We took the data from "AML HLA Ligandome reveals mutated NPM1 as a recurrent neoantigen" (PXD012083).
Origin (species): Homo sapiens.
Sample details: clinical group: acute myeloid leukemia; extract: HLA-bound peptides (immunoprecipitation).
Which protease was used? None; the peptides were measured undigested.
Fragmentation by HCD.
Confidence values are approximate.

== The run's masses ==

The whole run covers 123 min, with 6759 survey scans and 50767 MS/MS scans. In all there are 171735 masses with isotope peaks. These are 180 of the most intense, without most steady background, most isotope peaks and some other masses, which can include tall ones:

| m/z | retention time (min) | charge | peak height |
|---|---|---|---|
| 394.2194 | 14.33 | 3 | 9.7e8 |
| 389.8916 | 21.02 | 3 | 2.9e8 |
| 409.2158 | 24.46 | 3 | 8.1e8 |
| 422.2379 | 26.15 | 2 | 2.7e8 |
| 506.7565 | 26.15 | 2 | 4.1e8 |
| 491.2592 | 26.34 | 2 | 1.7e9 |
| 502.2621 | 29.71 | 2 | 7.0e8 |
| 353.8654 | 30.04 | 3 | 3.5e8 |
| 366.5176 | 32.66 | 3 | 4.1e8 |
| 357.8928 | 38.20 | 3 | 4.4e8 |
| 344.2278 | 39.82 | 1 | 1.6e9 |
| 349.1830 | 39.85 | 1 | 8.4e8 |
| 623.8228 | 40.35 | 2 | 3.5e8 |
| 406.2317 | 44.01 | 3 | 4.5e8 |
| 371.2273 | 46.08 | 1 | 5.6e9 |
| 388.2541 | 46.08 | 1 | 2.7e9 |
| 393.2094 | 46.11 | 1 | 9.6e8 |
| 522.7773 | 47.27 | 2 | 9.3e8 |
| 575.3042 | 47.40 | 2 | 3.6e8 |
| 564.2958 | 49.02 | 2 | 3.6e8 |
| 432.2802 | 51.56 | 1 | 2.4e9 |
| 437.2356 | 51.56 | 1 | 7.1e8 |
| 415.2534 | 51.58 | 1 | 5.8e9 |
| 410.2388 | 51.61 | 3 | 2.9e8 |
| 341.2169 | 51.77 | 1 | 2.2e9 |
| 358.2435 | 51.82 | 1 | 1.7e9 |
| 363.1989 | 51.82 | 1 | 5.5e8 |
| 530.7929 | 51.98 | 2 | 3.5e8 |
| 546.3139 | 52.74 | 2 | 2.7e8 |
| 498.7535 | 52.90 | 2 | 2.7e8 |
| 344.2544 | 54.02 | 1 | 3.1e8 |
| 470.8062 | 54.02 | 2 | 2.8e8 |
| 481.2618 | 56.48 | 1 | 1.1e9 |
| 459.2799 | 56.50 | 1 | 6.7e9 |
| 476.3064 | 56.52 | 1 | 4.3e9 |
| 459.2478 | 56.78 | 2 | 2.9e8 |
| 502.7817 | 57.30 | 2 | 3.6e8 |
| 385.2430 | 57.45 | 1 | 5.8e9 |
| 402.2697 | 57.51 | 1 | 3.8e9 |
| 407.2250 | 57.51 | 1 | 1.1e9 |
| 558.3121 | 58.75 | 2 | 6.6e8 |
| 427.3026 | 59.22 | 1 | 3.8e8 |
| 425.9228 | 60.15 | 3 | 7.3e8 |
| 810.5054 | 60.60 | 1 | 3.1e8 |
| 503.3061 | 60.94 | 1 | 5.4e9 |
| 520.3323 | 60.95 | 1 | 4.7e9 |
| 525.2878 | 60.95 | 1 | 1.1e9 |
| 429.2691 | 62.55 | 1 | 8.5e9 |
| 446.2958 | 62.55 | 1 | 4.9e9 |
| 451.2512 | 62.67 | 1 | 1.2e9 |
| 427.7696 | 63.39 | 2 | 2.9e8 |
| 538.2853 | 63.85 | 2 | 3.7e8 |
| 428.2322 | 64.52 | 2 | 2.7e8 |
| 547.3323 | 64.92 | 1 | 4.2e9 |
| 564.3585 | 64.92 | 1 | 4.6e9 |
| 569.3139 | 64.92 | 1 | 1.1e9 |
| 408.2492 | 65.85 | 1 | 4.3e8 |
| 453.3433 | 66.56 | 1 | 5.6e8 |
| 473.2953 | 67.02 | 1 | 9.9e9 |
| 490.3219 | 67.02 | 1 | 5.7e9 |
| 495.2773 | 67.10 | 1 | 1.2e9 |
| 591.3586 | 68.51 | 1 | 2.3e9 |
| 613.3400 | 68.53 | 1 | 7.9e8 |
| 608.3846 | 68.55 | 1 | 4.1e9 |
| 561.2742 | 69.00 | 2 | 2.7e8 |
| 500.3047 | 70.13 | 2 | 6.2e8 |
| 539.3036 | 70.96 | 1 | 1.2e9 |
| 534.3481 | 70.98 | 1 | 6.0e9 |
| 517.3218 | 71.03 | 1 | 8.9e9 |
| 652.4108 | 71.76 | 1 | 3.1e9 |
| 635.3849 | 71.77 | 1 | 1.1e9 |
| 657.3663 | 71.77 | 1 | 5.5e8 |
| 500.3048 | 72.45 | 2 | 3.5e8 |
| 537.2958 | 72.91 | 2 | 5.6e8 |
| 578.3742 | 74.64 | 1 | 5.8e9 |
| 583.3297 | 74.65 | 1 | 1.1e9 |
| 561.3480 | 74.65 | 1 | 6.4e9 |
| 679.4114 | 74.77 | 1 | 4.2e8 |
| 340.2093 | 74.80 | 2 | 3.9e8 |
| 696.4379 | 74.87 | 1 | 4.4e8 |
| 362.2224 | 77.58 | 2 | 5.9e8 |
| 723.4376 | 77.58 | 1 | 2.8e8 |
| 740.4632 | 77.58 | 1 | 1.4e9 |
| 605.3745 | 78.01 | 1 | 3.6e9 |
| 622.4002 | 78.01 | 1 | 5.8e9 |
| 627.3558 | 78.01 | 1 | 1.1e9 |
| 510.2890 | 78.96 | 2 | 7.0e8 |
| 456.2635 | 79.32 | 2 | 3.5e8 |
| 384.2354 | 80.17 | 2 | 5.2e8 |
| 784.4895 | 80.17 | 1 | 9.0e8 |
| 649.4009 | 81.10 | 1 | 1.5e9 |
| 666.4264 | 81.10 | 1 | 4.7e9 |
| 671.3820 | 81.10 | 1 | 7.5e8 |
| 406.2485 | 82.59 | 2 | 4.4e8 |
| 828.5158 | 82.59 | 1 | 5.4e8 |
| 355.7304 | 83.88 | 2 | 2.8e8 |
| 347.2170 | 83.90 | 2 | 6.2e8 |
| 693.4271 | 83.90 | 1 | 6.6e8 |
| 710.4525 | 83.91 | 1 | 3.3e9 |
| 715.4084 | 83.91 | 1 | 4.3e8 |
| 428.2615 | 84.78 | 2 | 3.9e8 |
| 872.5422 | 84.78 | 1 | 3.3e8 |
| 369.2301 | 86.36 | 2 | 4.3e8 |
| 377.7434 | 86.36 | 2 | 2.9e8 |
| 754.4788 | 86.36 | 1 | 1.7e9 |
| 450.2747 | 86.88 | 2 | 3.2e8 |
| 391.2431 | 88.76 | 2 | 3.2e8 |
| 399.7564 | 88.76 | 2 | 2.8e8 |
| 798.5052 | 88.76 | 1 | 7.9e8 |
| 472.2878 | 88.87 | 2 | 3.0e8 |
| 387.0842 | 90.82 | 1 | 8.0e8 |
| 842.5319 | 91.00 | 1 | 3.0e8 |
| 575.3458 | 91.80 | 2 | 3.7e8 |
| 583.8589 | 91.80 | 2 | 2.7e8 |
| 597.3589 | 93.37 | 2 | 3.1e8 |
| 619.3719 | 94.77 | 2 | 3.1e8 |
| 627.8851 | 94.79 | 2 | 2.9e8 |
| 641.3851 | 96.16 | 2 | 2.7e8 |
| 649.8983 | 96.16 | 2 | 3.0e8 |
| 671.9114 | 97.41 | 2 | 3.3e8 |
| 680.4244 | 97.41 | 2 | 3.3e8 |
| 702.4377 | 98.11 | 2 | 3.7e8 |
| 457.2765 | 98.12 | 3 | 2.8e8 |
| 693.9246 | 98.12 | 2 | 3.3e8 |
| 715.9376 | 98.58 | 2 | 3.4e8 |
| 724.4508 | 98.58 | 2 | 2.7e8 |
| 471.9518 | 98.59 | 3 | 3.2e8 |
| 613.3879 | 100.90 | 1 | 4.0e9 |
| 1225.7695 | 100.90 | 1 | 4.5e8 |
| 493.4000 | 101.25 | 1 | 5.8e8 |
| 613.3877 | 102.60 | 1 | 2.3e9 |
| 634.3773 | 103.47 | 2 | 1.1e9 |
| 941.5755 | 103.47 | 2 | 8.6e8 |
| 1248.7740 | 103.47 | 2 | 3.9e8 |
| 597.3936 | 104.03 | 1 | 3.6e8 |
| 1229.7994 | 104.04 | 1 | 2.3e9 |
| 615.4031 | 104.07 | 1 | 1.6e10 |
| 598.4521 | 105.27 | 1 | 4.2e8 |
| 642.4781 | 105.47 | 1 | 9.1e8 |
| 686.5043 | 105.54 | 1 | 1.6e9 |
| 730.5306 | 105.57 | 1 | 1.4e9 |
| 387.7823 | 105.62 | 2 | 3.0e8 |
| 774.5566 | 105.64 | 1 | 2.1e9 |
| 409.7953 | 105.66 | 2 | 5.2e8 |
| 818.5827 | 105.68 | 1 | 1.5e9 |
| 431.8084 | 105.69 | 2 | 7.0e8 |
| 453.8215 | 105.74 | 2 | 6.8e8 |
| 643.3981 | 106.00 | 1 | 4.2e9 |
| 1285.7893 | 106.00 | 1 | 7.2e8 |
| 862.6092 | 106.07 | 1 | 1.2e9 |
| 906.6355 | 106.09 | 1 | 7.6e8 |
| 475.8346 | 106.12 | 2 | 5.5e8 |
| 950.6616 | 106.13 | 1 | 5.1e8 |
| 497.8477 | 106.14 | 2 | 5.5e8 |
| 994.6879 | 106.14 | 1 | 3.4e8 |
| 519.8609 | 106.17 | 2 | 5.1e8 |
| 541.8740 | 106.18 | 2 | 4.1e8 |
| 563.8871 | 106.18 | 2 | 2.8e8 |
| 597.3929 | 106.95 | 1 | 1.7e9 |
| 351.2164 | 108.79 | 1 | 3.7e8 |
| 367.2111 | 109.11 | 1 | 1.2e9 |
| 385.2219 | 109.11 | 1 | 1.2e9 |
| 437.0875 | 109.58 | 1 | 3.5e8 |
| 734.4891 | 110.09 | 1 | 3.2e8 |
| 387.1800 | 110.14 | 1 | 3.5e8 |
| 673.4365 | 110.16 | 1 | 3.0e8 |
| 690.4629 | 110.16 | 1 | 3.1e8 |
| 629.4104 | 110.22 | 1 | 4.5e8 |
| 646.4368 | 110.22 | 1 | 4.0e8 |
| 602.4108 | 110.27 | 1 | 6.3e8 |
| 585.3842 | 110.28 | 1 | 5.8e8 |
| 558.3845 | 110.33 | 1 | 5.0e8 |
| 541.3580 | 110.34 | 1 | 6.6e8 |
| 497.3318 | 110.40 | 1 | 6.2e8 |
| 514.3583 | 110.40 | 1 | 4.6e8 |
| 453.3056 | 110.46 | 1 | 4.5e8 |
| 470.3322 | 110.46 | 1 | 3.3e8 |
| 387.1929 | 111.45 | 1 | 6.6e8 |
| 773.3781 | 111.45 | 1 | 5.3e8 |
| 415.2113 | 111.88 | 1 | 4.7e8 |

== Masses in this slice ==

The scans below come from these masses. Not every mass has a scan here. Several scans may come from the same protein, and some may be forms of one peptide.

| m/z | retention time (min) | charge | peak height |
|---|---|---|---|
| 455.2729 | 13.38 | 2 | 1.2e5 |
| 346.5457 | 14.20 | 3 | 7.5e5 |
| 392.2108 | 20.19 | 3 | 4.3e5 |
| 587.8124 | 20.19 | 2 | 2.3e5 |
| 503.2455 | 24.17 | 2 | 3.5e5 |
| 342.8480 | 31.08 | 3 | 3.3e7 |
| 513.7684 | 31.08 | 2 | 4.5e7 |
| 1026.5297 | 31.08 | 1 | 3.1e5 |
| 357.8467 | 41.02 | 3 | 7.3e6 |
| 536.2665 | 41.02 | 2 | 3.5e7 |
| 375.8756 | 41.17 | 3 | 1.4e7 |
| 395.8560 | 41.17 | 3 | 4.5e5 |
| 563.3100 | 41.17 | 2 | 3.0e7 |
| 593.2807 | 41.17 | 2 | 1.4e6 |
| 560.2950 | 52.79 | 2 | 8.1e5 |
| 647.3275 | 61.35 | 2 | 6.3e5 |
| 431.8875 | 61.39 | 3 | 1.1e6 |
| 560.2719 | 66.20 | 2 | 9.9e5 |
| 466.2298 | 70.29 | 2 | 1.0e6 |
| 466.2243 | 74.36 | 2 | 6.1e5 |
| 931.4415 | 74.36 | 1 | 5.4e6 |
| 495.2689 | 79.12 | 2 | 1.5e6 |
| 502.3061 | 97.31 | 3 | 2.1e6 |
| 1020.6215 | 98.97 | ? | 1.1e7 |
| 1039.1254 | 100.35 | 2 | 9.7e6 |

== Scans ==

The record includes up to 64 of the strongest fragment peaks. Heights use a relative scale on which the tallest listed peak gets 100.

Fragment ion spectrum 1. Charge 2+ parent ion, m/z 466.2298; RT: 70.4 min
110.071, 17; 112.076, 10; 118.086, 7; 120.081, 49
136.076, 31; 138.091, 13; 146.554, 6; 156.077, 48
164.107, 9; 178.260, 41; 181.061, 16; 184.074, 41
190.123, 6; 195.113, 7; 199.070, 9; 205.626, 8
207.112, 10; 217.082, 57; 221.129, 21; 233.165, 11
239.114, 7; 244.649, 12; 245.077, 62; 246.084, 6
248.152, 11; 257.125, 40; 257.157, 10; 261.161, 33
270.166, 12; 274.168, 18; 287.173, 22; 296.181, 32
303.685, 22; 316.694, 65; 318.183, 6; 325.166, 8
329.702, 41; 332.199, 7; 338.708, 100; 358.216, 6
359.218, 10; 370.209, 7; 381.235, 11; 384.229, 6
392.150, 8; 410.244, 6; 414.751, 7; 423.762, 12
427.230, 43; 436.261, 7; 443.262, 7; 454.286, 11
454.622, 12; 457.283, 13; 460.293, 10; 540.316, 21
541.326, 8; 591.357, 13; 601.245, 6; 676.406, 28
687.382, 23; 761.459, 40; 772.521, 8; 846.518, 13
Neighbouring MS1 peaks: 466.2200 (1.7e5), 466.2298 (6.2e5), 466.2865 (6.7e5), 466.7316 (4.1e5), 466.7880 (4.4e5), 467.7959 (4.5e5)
Peak identities: 245.08 (b2), 217.08 (a2), 120.08 (Imm-F), 156.08 (y1), 427.23 (y4), 257.13 (y2), 687.38 (y6), 540.32 (y5), 110.07 (Imm-H), 392.15 (b3), 239.11 (y2-H2O), 370.21 (y3), 318.18 (int FLG)
Top hit: DEFLGLTH 0.99
From: Transmembrane 9 superfamily member 1 (TM9SF1, O15321)

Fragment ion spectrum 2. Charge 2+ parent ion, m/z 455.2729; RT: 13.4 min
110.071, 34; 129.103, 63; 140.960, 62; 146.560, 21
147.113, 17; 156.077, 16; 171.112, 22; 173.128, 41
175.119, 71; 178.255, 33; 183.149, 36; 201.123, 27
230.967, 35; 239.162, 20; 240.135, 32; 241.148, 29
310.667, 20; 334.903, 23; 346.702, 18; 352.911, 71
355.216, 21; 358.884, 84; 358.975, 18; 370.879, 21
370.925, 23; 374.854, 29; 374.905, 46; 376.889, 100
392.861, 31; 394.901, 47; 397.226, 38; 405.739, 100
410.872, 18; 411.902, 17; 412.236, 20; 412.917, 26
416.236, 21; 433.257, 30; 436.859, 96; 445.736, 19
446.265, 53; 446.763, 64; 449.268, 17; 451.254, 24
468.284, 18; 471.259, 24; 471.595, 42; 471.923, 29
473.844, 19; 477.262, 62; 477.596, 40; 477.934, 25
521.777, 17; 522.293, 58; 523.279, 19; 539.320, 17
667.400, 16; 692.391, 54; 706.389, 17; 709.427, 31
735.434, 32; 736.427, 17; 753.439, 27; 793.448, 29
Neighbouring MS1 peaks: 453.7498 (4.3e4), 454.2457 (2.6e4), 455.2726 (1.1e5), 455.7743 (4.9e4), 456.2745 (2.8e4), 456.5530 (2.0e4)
Peak identities: 405.74 (y7^2), 175.12 (y1), 446.76 (parent-NH3^2), 522.29 (y4-NH3), 692.39 (y6-NH3), 446.27 (parent-H2O^2), 173.13 (a2), 397.23 (y7-NH3^2), 110.07 (Imm-H), 735.43 (b7), 240.14 (b3-H2O), 709.43 (y6), 793.45 (y7-NH3), 201.12 (b2), 451.25 (y3-NH3), 355.22 (y6^2), 468.28 (y3), 346.70 (y6-NH3^2), 539.32 (y4)
Top hit: VTGIAHRR 0.98
From: Transcription elongation factor SPT6 (SUPT6H, Q7KZ85)

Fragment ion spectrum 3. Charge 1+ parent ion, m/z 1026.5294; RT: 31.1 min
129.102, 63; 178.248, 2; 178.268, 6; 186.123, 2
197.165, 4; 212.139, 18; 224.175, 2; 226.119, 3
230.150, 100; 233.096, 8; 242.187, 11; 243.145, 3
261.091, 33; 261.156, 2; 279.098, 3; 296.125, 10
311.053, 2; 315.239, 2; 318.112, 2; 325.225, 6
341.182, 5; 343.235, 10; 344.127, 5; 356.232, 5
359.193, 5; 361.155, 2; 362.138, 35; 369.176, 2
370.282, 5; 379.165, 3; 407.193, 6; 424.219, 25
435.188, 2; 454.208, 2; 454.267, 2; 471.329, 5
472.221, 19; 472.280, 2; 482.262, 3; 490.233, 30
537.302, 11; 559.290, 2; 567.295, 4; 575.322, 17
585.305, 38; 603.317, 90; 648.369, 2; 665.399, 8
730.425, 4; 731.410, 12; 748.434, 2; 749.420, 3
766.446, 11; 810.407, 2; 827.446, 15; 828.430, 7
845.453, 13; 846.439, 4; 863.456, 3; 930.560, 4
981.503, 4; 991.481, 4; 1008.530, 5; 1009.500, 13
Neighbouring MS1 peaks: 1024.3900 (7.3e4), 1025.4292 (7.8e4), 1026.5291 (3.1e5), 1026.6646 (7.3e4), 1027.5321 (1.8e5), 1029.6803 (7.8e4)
Peak identities: 230.15 (int TK), 603.32 (b5), 585.31 (b5-H2O), 362.14 (b3), 261.09 (b2), 490.23 (b4), 424.22 (y3), 472.22 (b4-H2O), 212.14 (int TK-H2O), 575.32 (a5), 827.45 (b7-H2O), 845.45 (b7), 1009.50 (parent-NH3), 731.41 (b6), 537.30 (y4), 242.19 (int KI), 766.45 (y6), 343.24 (int TKI), 296.13 (y2), 233.10 (a2), 665.40 (y5), 828.43 (b7-NH3), 325.23 (int TKI-H2O), 370.28 (int KIK), 356.23 (int IKN), 341.18 (int ETK-H2O), 359.19 (int ETK), 471.33 (int TKIK), 749.42 (y6-NH3), 243.15 (int KN), 648.37 (y5-NH3), 472.28 (int ETKI), 748.43 (y6-H2O)
Top hit: METKIKNY 0.99
From: Cytochrome c oxidase subunit 6B1 (COX6B1, P14854)

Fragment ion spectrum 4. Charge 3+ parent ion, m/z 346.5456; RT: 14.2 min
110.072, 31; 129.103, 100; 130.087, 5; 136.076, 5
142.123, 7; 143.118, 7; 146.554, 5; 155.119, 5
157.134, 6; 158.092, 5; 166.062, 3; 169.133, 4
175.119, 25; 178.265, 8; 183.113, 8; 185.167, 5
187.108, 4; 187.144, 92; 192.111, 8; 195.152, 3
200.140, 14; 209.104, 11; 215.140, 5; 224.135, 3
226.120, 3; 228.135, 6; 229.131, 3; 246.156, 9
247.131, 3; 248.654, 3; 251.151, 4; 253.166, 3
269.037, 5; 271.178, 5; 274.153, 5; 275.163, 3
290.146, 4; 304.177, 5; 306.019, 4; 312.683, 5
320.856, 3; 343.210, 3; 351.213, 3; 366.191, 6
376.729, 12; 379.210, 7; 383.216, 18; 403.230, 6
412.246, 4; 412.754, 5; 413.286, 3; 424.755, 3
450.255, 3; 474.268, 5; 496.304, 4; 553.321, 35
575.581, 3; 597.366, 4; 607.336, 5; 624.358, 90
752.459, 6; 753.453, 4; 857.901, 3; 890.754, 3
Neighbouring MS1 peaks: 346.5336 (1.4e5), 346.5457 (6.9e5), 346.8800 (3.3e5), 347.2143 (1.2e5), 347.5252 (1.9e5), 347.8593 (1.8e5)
Peak identities: 187.14 (a2), 624.36 (y6), 553.32 (y5), 110.07 (Imm-H), 175.12 (y1), 383.22 (y3), 200.14 (int AK), 376.73 (y7^2), 209.10 (int HA), 246.16 (y2), 192.11 (y3^2), 379.21 (int AGIH), 366.19 (y3-NH3), 752.46 (y7), 312.68 (y6^2), 607.34 (y6-NH3), 158.09 (y1-NH3), 271.18 (int AKA), 215.14 (b2), 496.30 (y4), 251.15 (int IH), 412.25 (y8^2), 248.65 (y4^2), 229.13 (y2-NH3)
Top hit: TIAKAGIHAR 0.99
From: DNA replication licensing factor MCM3 (MCM3, P25205)

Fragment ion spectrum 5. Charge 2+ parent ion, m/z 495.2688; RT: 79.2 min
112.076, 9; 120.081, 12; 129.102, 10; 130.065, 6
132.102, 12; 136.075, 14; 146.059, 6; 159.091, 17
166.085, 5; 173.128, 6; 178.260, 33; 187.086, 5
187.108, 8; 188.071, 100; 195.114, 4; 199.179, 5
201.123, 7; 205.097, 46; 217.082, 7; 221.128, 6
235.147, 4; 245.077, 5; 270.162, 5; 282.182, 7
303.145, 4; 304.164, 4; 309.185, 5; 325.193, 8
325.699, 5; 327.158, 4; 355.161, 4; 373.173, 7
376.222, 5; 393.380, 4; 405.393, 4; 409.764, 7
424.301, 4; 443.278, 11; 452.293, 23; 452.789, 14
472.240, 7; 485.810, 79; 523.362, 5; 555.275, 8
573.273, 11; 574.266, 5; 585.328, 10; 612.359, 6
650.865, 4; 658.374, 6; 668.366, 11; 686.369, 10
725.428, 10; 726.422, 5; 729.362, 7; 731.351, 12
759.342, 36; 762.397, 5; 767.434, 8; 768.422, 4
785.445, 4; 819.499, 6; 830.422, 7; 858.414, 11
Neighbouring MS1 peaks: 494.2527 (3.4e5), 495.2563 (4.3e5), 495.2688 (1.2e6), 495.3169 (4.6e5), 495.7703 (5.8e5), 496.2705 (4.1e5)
Peak identities: 205.10 (y1), 159.09 (Imm-W), 668.37 (b6-H2O), 686.37 (b6), 585.33 (b5), 767.43 (b7-H2O), 217.08 (a2), 373.17 (b3), 658.37 (a6), 187.09 (y1-H2O), 245.08 (b2), 304.16 (y2), 785.45 (b7), 768.42 (b7-NH3), 355.16 (b3-H2O)
Top hit: DEKLVTVW 0.85 or none of these 0.15
From: Serine/threonine-protein phosphatase 6 catalytic subunit (PPP6C, O00743)

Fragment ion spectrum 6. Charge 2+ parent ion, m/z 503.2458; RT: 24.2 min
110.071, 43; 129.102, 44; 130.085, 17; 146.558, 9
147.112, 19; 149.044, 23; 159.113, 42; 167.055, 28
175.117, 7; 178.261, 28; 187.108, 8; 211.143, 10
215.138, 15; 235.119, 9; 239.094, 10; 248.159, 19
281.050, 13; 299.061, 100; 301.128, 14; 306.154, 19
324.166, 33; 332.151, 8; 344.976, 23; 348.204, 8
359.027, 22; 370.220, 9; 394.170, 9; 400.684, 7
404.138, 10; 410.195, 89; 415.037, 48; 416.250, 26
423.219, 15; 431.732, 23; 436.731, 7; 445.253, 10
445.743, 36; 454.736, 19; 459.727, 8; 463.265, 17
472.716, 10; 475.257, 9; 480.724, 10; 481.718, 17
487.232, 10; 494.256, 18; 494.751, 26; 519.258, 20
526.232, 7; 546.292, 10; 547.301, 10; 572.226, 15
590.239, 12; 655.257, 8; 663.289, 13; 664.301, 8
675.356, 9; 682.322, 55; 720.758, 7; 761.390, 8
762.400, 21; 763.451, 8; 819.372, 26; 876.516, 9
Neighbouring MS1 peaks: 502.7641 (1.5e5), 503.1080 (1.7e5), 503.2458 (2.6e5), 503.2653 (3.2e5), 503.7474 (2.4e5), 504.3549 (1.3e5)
Peak identities: 410.20 (y7^2), 682.32 (y6), 129.10 (y1-H2O), 110.07 (Imm-H), 159.11 (a2), 324.17 (b3), 416.25 (y4), 819.37 (y7), 519.26 (y5), 248.16 (y2), 147.11 (y1), 306.15 (b3-H2O), 130.09 (y1-NH3), 572.23 (b5-H2O), 590.24 (b5), 404.14 (int HYC), 487.23 (b4), 187.11 (b2), 459.73 (y8^2), 664.30 (y6-H2O)
Top hit: SVHYCPATK 0.99
From: DNA replication licensing factor MCM3 (MCM3, P25205)

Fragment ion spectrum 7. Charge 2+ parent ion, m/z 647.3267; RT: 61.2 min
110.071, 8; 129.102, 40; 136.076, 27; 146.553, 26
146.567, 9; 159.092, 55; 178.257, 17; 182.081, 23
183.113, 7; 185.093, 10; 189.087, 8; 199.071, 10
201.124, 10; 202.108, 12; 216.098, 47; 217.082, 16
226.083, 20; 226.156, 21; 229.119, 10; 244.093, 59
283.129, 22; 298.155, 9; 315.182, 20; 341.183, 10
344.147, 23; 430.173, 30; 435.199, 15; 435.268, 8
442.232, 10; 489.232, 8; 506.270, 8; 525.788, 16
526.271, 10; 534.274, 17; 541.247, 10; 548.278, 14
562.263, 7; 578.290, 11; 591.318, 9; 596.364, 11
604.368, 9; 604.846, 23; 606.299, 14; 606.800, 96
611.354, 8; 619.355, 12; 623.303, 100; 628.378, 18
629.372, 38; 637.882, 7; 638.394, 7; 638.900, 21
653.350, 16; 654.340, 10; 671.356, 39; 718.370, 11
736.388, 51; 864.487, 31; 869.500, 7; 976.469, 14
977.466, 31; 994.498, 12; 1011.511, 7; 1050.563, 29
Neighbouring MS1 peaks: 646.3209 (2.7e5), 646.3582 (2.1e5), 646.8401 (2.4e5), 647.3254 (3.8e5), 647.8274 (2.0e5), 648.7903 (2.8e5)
Peak identities: 623.30 (y5), 244.09 (b2), 159.09 (Imm-W), 736.39 (y6), 216.10 (a2), 671.36 (b5), 864.49 (y7), 430.17 (b3), 1050.56 (y8), 136.08 (Imm-Y), 182.08 (y1), 283.13 (y2), 226.16 (int PK), 226.08 (b2-H2O), 315.18 (int WK), 525.79 (y8^2), 653.35 (b5-H2O), 217.08 (int DT), 548.28 (b9-NH3^2), 994.50 (b8-NH3), 718.37 (y6-H2O), 341.18 (int PKD), 199.07 (int DT-H2O), 541.25 (b4-NH3), 442.23 (int PKDT), 189.09 (int DT-CO), 506.27 (b8^2)
Top hit: NEWKLPKDTY 0.99
From: Transcription elongation factor SPT6 (SUPT6H, Q7KZ85)

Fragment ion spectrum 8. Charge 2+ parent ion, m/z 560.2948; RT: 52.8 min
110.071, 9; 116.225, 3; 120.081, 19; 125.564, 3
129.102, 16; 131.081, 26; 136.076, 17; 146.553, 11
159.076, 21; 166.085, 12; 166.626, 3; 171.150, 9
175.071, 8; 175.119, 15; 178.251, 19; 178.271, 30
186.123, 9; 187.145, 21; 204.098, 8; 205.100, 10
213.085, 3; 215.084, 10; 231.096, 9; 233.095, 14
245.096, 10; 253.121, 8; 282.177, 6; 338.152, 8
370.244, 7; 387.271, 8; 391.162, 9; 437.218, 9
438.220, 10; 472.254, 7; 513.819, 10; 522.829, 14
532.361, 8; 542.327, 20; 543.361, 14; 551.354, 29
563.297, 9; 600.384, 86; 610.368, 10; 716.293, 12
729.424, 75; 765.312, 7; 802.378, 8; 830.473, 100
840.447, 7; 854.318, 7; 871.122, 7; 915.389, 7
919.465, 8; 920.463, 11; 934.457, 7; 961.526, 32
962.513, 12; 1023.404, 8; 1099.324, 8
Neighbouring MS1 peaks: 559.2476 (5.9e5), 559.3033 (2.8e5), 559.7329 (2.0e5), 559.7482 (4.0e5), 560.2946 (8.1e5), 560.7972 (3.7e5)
Peak identities: 830.47 (y8), 600.38 (y6), 729.42 (y7), 131.08 (a2), 159.08 (b2), 175.12 (y1), 543.36 (y5), 233.10 (int MT), 205.10 (int MT-CO), 215.08 (int MT-H2O), 391.16 (b4), 231.10 (int TE), 387.27 (y3), 472.25 (y9-H2O^2), 370.24 (y3-NH3), 213.09 (int TE-H2O)
Top hit: SAMTEGGVVLR 0.99
From: Large ribosomal subunit protein uL18m (MRPL18, Q9H0U6)

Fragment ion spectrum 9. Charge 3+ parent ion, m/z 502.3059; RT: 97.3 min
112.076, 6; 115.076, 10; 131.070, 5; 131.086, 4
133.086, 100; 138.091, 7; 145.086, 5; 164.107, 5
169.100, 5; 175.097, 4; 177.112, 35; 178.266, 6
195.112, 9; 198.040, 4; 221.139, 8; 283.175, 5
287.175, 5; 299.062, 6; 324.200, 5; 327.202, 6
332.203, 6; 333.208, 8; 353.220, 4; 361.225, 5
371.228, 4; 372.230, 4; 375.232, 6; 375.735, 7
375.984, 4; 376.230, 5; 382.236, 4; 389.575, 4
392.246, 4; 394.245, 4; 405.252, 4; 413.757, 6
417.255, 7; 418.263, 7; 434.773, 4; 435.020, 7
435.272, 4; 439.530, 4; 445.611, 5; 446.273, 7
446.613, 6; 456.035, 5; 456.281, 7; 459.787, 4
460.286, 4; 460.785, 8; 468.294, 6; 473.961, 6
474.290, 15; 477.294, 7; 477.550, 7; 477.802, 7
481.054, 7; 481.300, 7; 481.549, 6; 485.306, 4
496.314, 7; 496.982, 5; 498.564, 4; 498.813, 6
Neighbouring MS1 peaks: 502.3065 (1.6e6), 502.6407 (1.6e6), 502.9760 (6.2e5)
Peak identities: nothing assigned
Top hit: unassigned

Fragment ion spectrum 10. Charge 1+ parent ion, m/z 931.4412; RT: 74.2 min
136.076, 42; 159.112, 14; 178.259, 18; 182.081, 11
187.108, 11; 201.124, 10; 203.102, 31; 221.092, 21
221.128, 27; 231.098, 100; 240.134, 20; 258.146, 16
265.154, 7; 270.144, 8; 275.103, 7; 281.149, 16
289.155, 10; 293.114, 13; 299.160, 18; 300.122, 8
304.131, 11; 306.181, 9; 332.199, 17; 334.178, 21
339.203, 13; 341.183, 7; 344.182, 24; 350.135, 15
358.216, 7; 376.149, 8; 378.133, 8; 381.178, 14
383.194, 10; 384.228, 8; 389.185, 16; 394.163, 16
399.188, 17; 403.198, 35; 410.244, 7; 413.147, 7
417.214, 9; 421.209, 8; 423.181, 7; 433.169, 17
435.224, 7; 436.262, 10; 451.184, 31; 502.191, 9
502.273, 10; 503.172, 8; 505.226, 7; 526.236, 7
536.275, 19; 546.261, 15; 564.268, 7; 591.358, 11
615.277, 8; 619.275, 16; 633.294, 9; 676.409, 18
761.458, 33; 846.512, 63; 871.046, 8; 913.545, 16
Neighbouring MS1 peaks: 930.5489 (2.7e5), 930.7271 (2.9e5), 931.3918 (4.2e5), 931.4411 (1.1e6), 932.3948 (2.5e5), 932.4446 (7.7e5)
Peak identities: 231.10 (b2), 136.08 (Imm-Y), 203.10 (a2), 451.18 (b4), 334.18 (int YGL), 240.13 (int GLS-H2O), 536.28 (a5), 433.17 (b4-H2O), 394.16 (b3), 258.15 (int GLS), 281.15 (y2), 350.14 (int EYG), 546.26 (b5-H2O), 182.08 (y1), 633.29 (b6-H2O), 421.21 (int YGLS), 564.27 (b5)
Top hit: TEYGLSVY 0.99
From: DNA replication licensing factor MCM3 (MCM3, P25205)

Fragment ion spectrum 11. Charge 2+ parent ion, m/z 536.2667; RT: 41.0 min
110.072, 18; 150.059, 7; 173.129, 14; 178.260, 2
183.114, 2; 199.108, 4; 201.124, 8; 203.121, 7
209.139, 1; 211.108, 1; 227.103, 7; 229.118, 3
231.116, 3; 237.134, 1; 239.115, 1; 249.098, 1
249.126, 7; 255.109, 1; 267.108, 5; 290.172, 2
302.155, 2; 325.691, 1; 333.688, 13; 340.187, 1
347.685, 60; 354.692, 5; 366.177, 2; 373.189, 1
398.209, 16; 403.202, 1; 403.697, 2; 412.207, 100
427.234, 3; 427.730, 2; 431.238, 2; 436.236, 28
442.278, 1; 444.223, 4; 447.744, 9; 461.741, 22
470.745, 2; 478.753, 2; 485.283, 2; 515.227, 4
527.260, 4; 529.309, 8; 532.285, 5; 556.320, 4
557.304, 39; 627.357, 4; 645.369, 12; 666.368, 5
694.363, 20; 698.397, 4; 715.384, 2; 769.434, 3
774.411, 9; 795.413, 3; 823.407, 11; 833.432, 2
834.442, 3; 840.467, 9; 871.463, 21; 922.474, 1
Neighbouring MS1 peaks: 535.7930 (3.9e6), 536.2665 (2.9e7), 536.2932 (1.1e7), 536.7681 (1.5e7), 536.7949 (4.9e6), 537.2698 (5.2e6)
Peak identities: 412.21 (b7^2), 347.69 (b6^2), 557.30 (b5), 461.74 (b8^2), 694.36 (b6), 110.07 (Imm-H), 823.41 (b7), 201.12 (int EV-CO), 529.31 (a5), 150.06 (y1), 249.13 (y2), 267.11 (int HE), 666.37 (a6), 527.26 (parent-H2O^2), 444.22 (b4), 515.23 (y4), 231.12 (y2-H2O), 229.12 (int EV), 795.41 (a7), 478.75 (y8^2), 403.70 (b7-NH3^2), 366.18 (int HEV), 239.12 (int HE-CO), 922.47 (b8), 255.11 (b2-NH3), 211.11 (int EV-H2O), 442.28 (int RTAI), 249.10 (int HE-H2O), 403.20 (b7-H2O^2)
Top hit: DRTAIHEVM 0.99
From: DNA replication licensing factor MCM3 (MCM3, P25205) (or a close relative)

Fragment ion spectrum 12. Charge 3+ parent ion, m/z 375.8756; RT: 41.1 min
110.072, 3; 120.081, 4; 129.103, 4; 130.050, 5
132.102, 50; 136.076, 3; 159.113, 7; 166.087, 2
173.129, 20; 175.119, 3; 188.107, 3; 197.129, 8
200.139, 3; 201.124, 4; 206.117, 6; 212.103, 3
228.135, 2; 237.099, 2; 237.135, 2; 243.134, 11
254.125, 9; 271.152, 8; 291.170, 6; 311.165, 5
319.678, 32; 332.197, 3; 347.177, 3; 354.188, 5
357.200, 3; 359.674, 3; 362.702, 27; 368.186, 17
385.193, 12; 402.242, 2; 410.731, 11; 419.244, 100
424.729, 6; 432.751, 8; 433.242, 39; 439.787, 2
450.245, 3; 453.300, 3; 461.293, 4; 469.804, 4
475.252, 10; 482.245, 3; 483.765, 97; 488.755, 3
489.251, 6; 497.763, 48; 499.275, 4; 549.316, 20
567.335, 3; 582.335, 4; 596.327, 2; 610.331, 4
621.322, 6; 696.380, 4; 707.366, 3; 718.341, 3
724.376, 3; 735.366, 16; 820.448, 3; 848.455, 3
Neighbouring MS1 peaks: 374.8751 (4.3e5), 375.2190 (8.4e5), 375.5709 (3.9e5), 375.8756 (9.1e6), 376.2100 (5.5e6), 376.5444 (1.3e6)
Peak identities: 132.10 (y1), 497.76 (b8^2), 433.24 (b7^2), 319.68 (b5^2), 362.70 (y6-NH3^2), 368.19 (b6-NH3^2), 735.37 (b6-NH3), 385.19 (b3), 243.13 (y2-H2O), 254.13 (b2-NH3), 271.15 (b2), 621.32 (b5-NH3), 424.73 (b7-NH3^2), 489.25 (b8-NH3^2), 311.17 (b5-NH3^2), 610.33 (int PRNLE), 482.25 (b4), 200.14 (int NL-CO), 848.46 (b7-NH3), 357.20 (a3), 212.10 (int NP), 488.76 (b8-H2O^2), 228.14 (int NL)
Top hit: NRNPRNLEL 0.99
From: Large ribosomal subunit protein uL18m (MRPL18, Q9H0U6)

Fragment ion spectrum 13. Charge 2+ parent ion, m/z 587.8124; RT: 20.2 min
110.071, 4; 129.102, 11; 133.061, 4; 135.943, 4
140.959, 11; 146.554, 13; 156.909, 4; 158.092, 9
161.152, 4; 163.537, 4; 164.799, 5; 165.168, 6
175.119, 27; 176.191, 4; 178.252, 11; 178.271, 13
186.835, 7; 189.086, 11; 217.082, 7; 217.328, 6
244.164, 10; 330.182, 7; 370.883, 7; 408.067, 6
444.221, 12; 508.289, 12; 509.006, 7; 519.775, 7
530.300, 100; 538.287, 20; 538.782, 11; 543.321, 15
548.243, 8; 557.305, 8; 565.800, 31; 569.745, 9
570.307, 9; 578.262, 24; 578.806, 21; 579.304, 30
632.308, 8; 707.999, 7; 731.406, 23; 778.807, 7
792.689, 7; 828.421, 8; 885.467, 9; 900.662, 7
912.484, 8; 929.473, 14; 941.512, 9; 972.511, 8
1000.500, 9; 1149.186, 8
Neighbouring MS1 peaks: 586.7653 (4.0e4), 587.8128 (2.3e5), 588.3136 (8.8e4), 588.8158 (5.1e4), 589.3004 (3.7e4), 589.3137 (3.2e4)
Peak identities: 530.30 (y10^2), 579.30 (parent-NH3^2), 175.12 (y1), 731.41 (y7), 578.81 (parent-H2O^2), 543.32 (y5), 929.47 (b9), 444.22 (b4), 189.09 (a2), 1000.50 (b10), 941.51 (y9-NH3), 158.09 (y1-NH3), 972.51 (a10), 632.31 (b6), 828.42 (b8), 330.18 (y3-NH3), 217.08 (b2)
Top hit: DTARTSPVTAR 0.99
From: DNA replication licensing factor MCM3 (MCM3, P25205)

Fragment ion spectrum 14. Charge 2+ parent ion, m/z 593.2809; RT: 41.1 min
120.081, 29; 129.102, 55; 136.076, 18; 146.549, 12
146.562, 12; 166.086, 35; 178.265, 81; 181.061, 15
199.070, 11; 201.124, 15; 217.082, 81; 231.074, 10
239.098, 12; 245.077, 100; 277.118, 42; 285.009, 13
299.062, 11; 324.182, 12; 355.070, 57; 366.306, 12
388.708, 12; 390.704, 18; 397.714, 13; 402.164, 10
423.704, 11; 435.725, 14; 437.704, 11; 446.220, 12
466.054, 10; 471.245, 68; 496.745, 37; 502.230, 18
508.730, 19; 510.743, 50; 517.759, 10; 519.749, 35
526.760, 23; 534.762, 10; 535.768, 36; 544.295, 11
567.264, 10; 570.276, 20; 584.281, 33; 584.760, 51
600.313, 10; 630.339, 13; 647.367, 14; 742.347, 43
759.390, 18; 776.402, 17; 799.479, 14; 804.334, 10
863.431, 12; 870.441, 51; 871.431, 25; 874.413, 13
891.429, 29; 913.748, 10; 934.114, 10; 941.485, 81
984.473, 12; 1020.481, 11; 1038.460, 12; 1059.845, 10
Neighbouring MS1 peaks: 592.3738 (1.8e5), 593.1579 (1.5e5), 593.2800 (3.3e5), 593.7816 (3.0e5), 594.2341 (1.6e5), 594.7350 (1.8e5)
Peak identities: 245.08 (b2), 941.49 (y7), 217.08 (a2), 471.25 (y7^2), 584.76 (parent-NH3^2), 870.44 (y6), 510.74 (b8^2), 742.35 (y5), 277.12 (y2-H2O), 535.77 (y8^2), 166.09 (y1), 584.28 (parent-H2O^2), 120.08 (Imm-F), 891.43 (b7), 526.76 (y8-H2O^2), 136.08 (Imm-Y), 502.23 (b8-NH3^2), 435.73 (y6^2), 874.41 (b7-NH3), 446.22 (b7^2), 863.43 (a7), 1020.48 (b8), 437.70 (b7-NH3^2), 600.31 (b5)
Top hit: DEAKRYQEF 0.99
From: 1-phosphatidylinositol 4,5-bisphosphate phosphodiesterase beta-3 (PLCB3, Q01970)

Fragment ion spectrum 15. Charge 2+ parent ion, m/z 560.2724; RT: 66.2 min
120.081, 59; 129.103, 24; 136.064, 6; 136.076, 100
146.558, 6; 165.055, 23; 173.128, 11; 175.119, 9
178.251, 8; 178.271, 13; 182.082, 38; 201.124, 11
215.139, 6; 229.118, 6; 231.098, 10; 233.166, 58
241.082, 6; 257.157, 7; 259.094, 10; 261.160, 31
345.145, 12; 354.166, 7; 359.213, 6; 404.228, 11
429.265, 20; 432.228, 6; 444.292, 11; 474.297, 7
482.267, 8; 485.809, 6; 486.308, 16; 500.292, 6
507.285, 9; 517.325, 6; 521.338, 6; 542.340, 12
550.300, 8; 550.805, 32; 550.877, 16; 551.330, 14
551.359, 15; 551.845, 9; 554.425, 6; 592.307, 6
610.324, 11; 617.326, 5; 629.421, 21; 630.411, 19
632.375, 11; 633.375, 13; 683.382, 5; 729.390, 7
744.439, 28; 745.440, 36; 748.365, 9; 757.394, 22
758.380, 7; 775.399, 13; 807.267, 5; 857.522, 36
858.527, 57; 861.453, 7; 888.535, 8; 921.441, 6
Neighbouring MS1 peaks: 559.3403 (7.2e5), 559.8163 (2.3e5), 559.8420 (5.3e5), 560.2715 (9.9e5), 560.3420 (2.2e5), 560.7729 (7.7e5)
Peak identities: 136.08 (Imm-Y), 120.08 (Imm-F), 182.08 (y1), 757.39 (b6-H2O), 775.40 (b6), 345.15 (y2), 610.32 (b5-H2O), 404.23 (int KQF), 231.10 (a2), 259.09 (b2), 748.37 (y5), 482.27 (b4-H2O), 861.45 (y6), 758.38 (b6-NH3), 354.17 (b3-H2O), 241.08 (b2-H2O), 921.44 (b7-NH3)
Top hit: EEIKQFYY 0.85 or none of these 0.15
From: Transcription elongation factor SPT6 (SUPT6H, Q7KZ85)

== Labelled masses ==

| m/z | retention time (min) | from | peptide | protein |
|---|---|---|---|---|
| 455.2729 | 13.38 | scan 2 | VTGIAHRR | SUPT6H |
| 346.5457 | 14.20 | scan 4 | TIAKAGIHAR | MCM3 |
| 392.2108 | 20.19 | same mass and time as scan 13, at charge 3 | DTARTSPVTAR | MCM3 |
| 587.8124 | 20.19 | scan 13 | DTARTSPVTAR | MCM3 |
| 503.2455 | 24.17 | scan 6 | SVHYCPATK | MCM3 |
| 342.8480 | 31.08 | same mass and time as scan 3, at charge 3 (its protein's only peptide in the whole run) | METKIKNY | COX6B1 (rests on one peptide) |
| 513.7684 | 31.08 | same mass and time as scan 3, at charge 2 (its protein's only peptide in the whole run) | METKIKNY | COX6B1 (rests on one peptide) |
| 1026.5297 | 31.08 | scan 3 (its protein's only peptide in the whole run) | METKIKNY | COX6B1 (rests on one peptide) |
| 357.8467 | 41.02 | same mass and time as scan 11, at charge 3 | DRTAIHEVM | MCM3 (or a close relative) |
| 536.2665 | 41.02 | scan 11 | DRTAIHEVM | MCM3 (or a close relative) |
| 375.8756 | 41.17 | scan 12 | NRNPRNLEL | MRPL18 |
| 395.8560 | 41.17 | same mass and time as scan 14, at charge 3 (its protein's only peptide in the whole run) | DEAKRYQEF | PLCB3 (rests on one peptide) |
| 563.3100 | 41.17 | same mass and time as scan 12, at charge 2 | NRNPRNLEL | MRPL18 |
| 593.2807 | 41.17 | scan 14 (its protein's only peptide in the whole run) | DEAKRYQEF | PLCB3 (rests on one peptide) |
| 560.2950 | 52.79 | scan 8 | SAMTEGGVVLR | MRPL18 |
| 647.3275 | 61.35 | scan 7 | NEWKLPKDTY | SUPT6H |
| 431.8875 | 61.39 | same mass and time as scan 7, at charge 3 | NEWKLPKDTY | SUPT6H |
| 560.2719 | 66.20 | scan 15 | EEIKQFYY | SUPT6H |
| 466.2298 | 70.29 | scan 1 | DEFLGLTH | TM9SF1 |
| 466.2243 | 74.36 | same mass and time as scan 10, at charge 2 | TEYGLSVY | MCM3 |
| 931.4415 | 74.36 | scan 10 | TEYGLSVY | MCM3 |
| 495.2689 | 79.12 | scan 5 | DEKLVTVW | PPP6C |
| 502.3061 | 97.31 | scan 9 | unassigned | - |
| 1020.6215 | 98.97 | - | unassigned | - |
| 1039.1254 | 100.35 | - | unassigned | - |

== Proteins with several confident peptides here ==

- Scans 2, 7 and 15: 3 peptides of Transcription elongation factor SPT6 (SUPT6H, Q7KZ85). These scans cover residues 687-694, 1171-1178 and 1291-1300 of its 1726 residues.
- Scans 4, 6, 10, 11 and 13: 5 peptides of DNA replication licensing factor MCM3 (MCM3, P25205). These scans cover residues 144-152, 186-193, 418-426, 432-441 and 606-616 of its 808 residues. 1 of the peptides could also come from a close relative.
- Scans 8 and 12: 2 peptides of Large ribosomal subunit protein uL18m (MRPL18, Q9H0U6). These scans cover residues 50-58 and 163-173 of its 180 residues.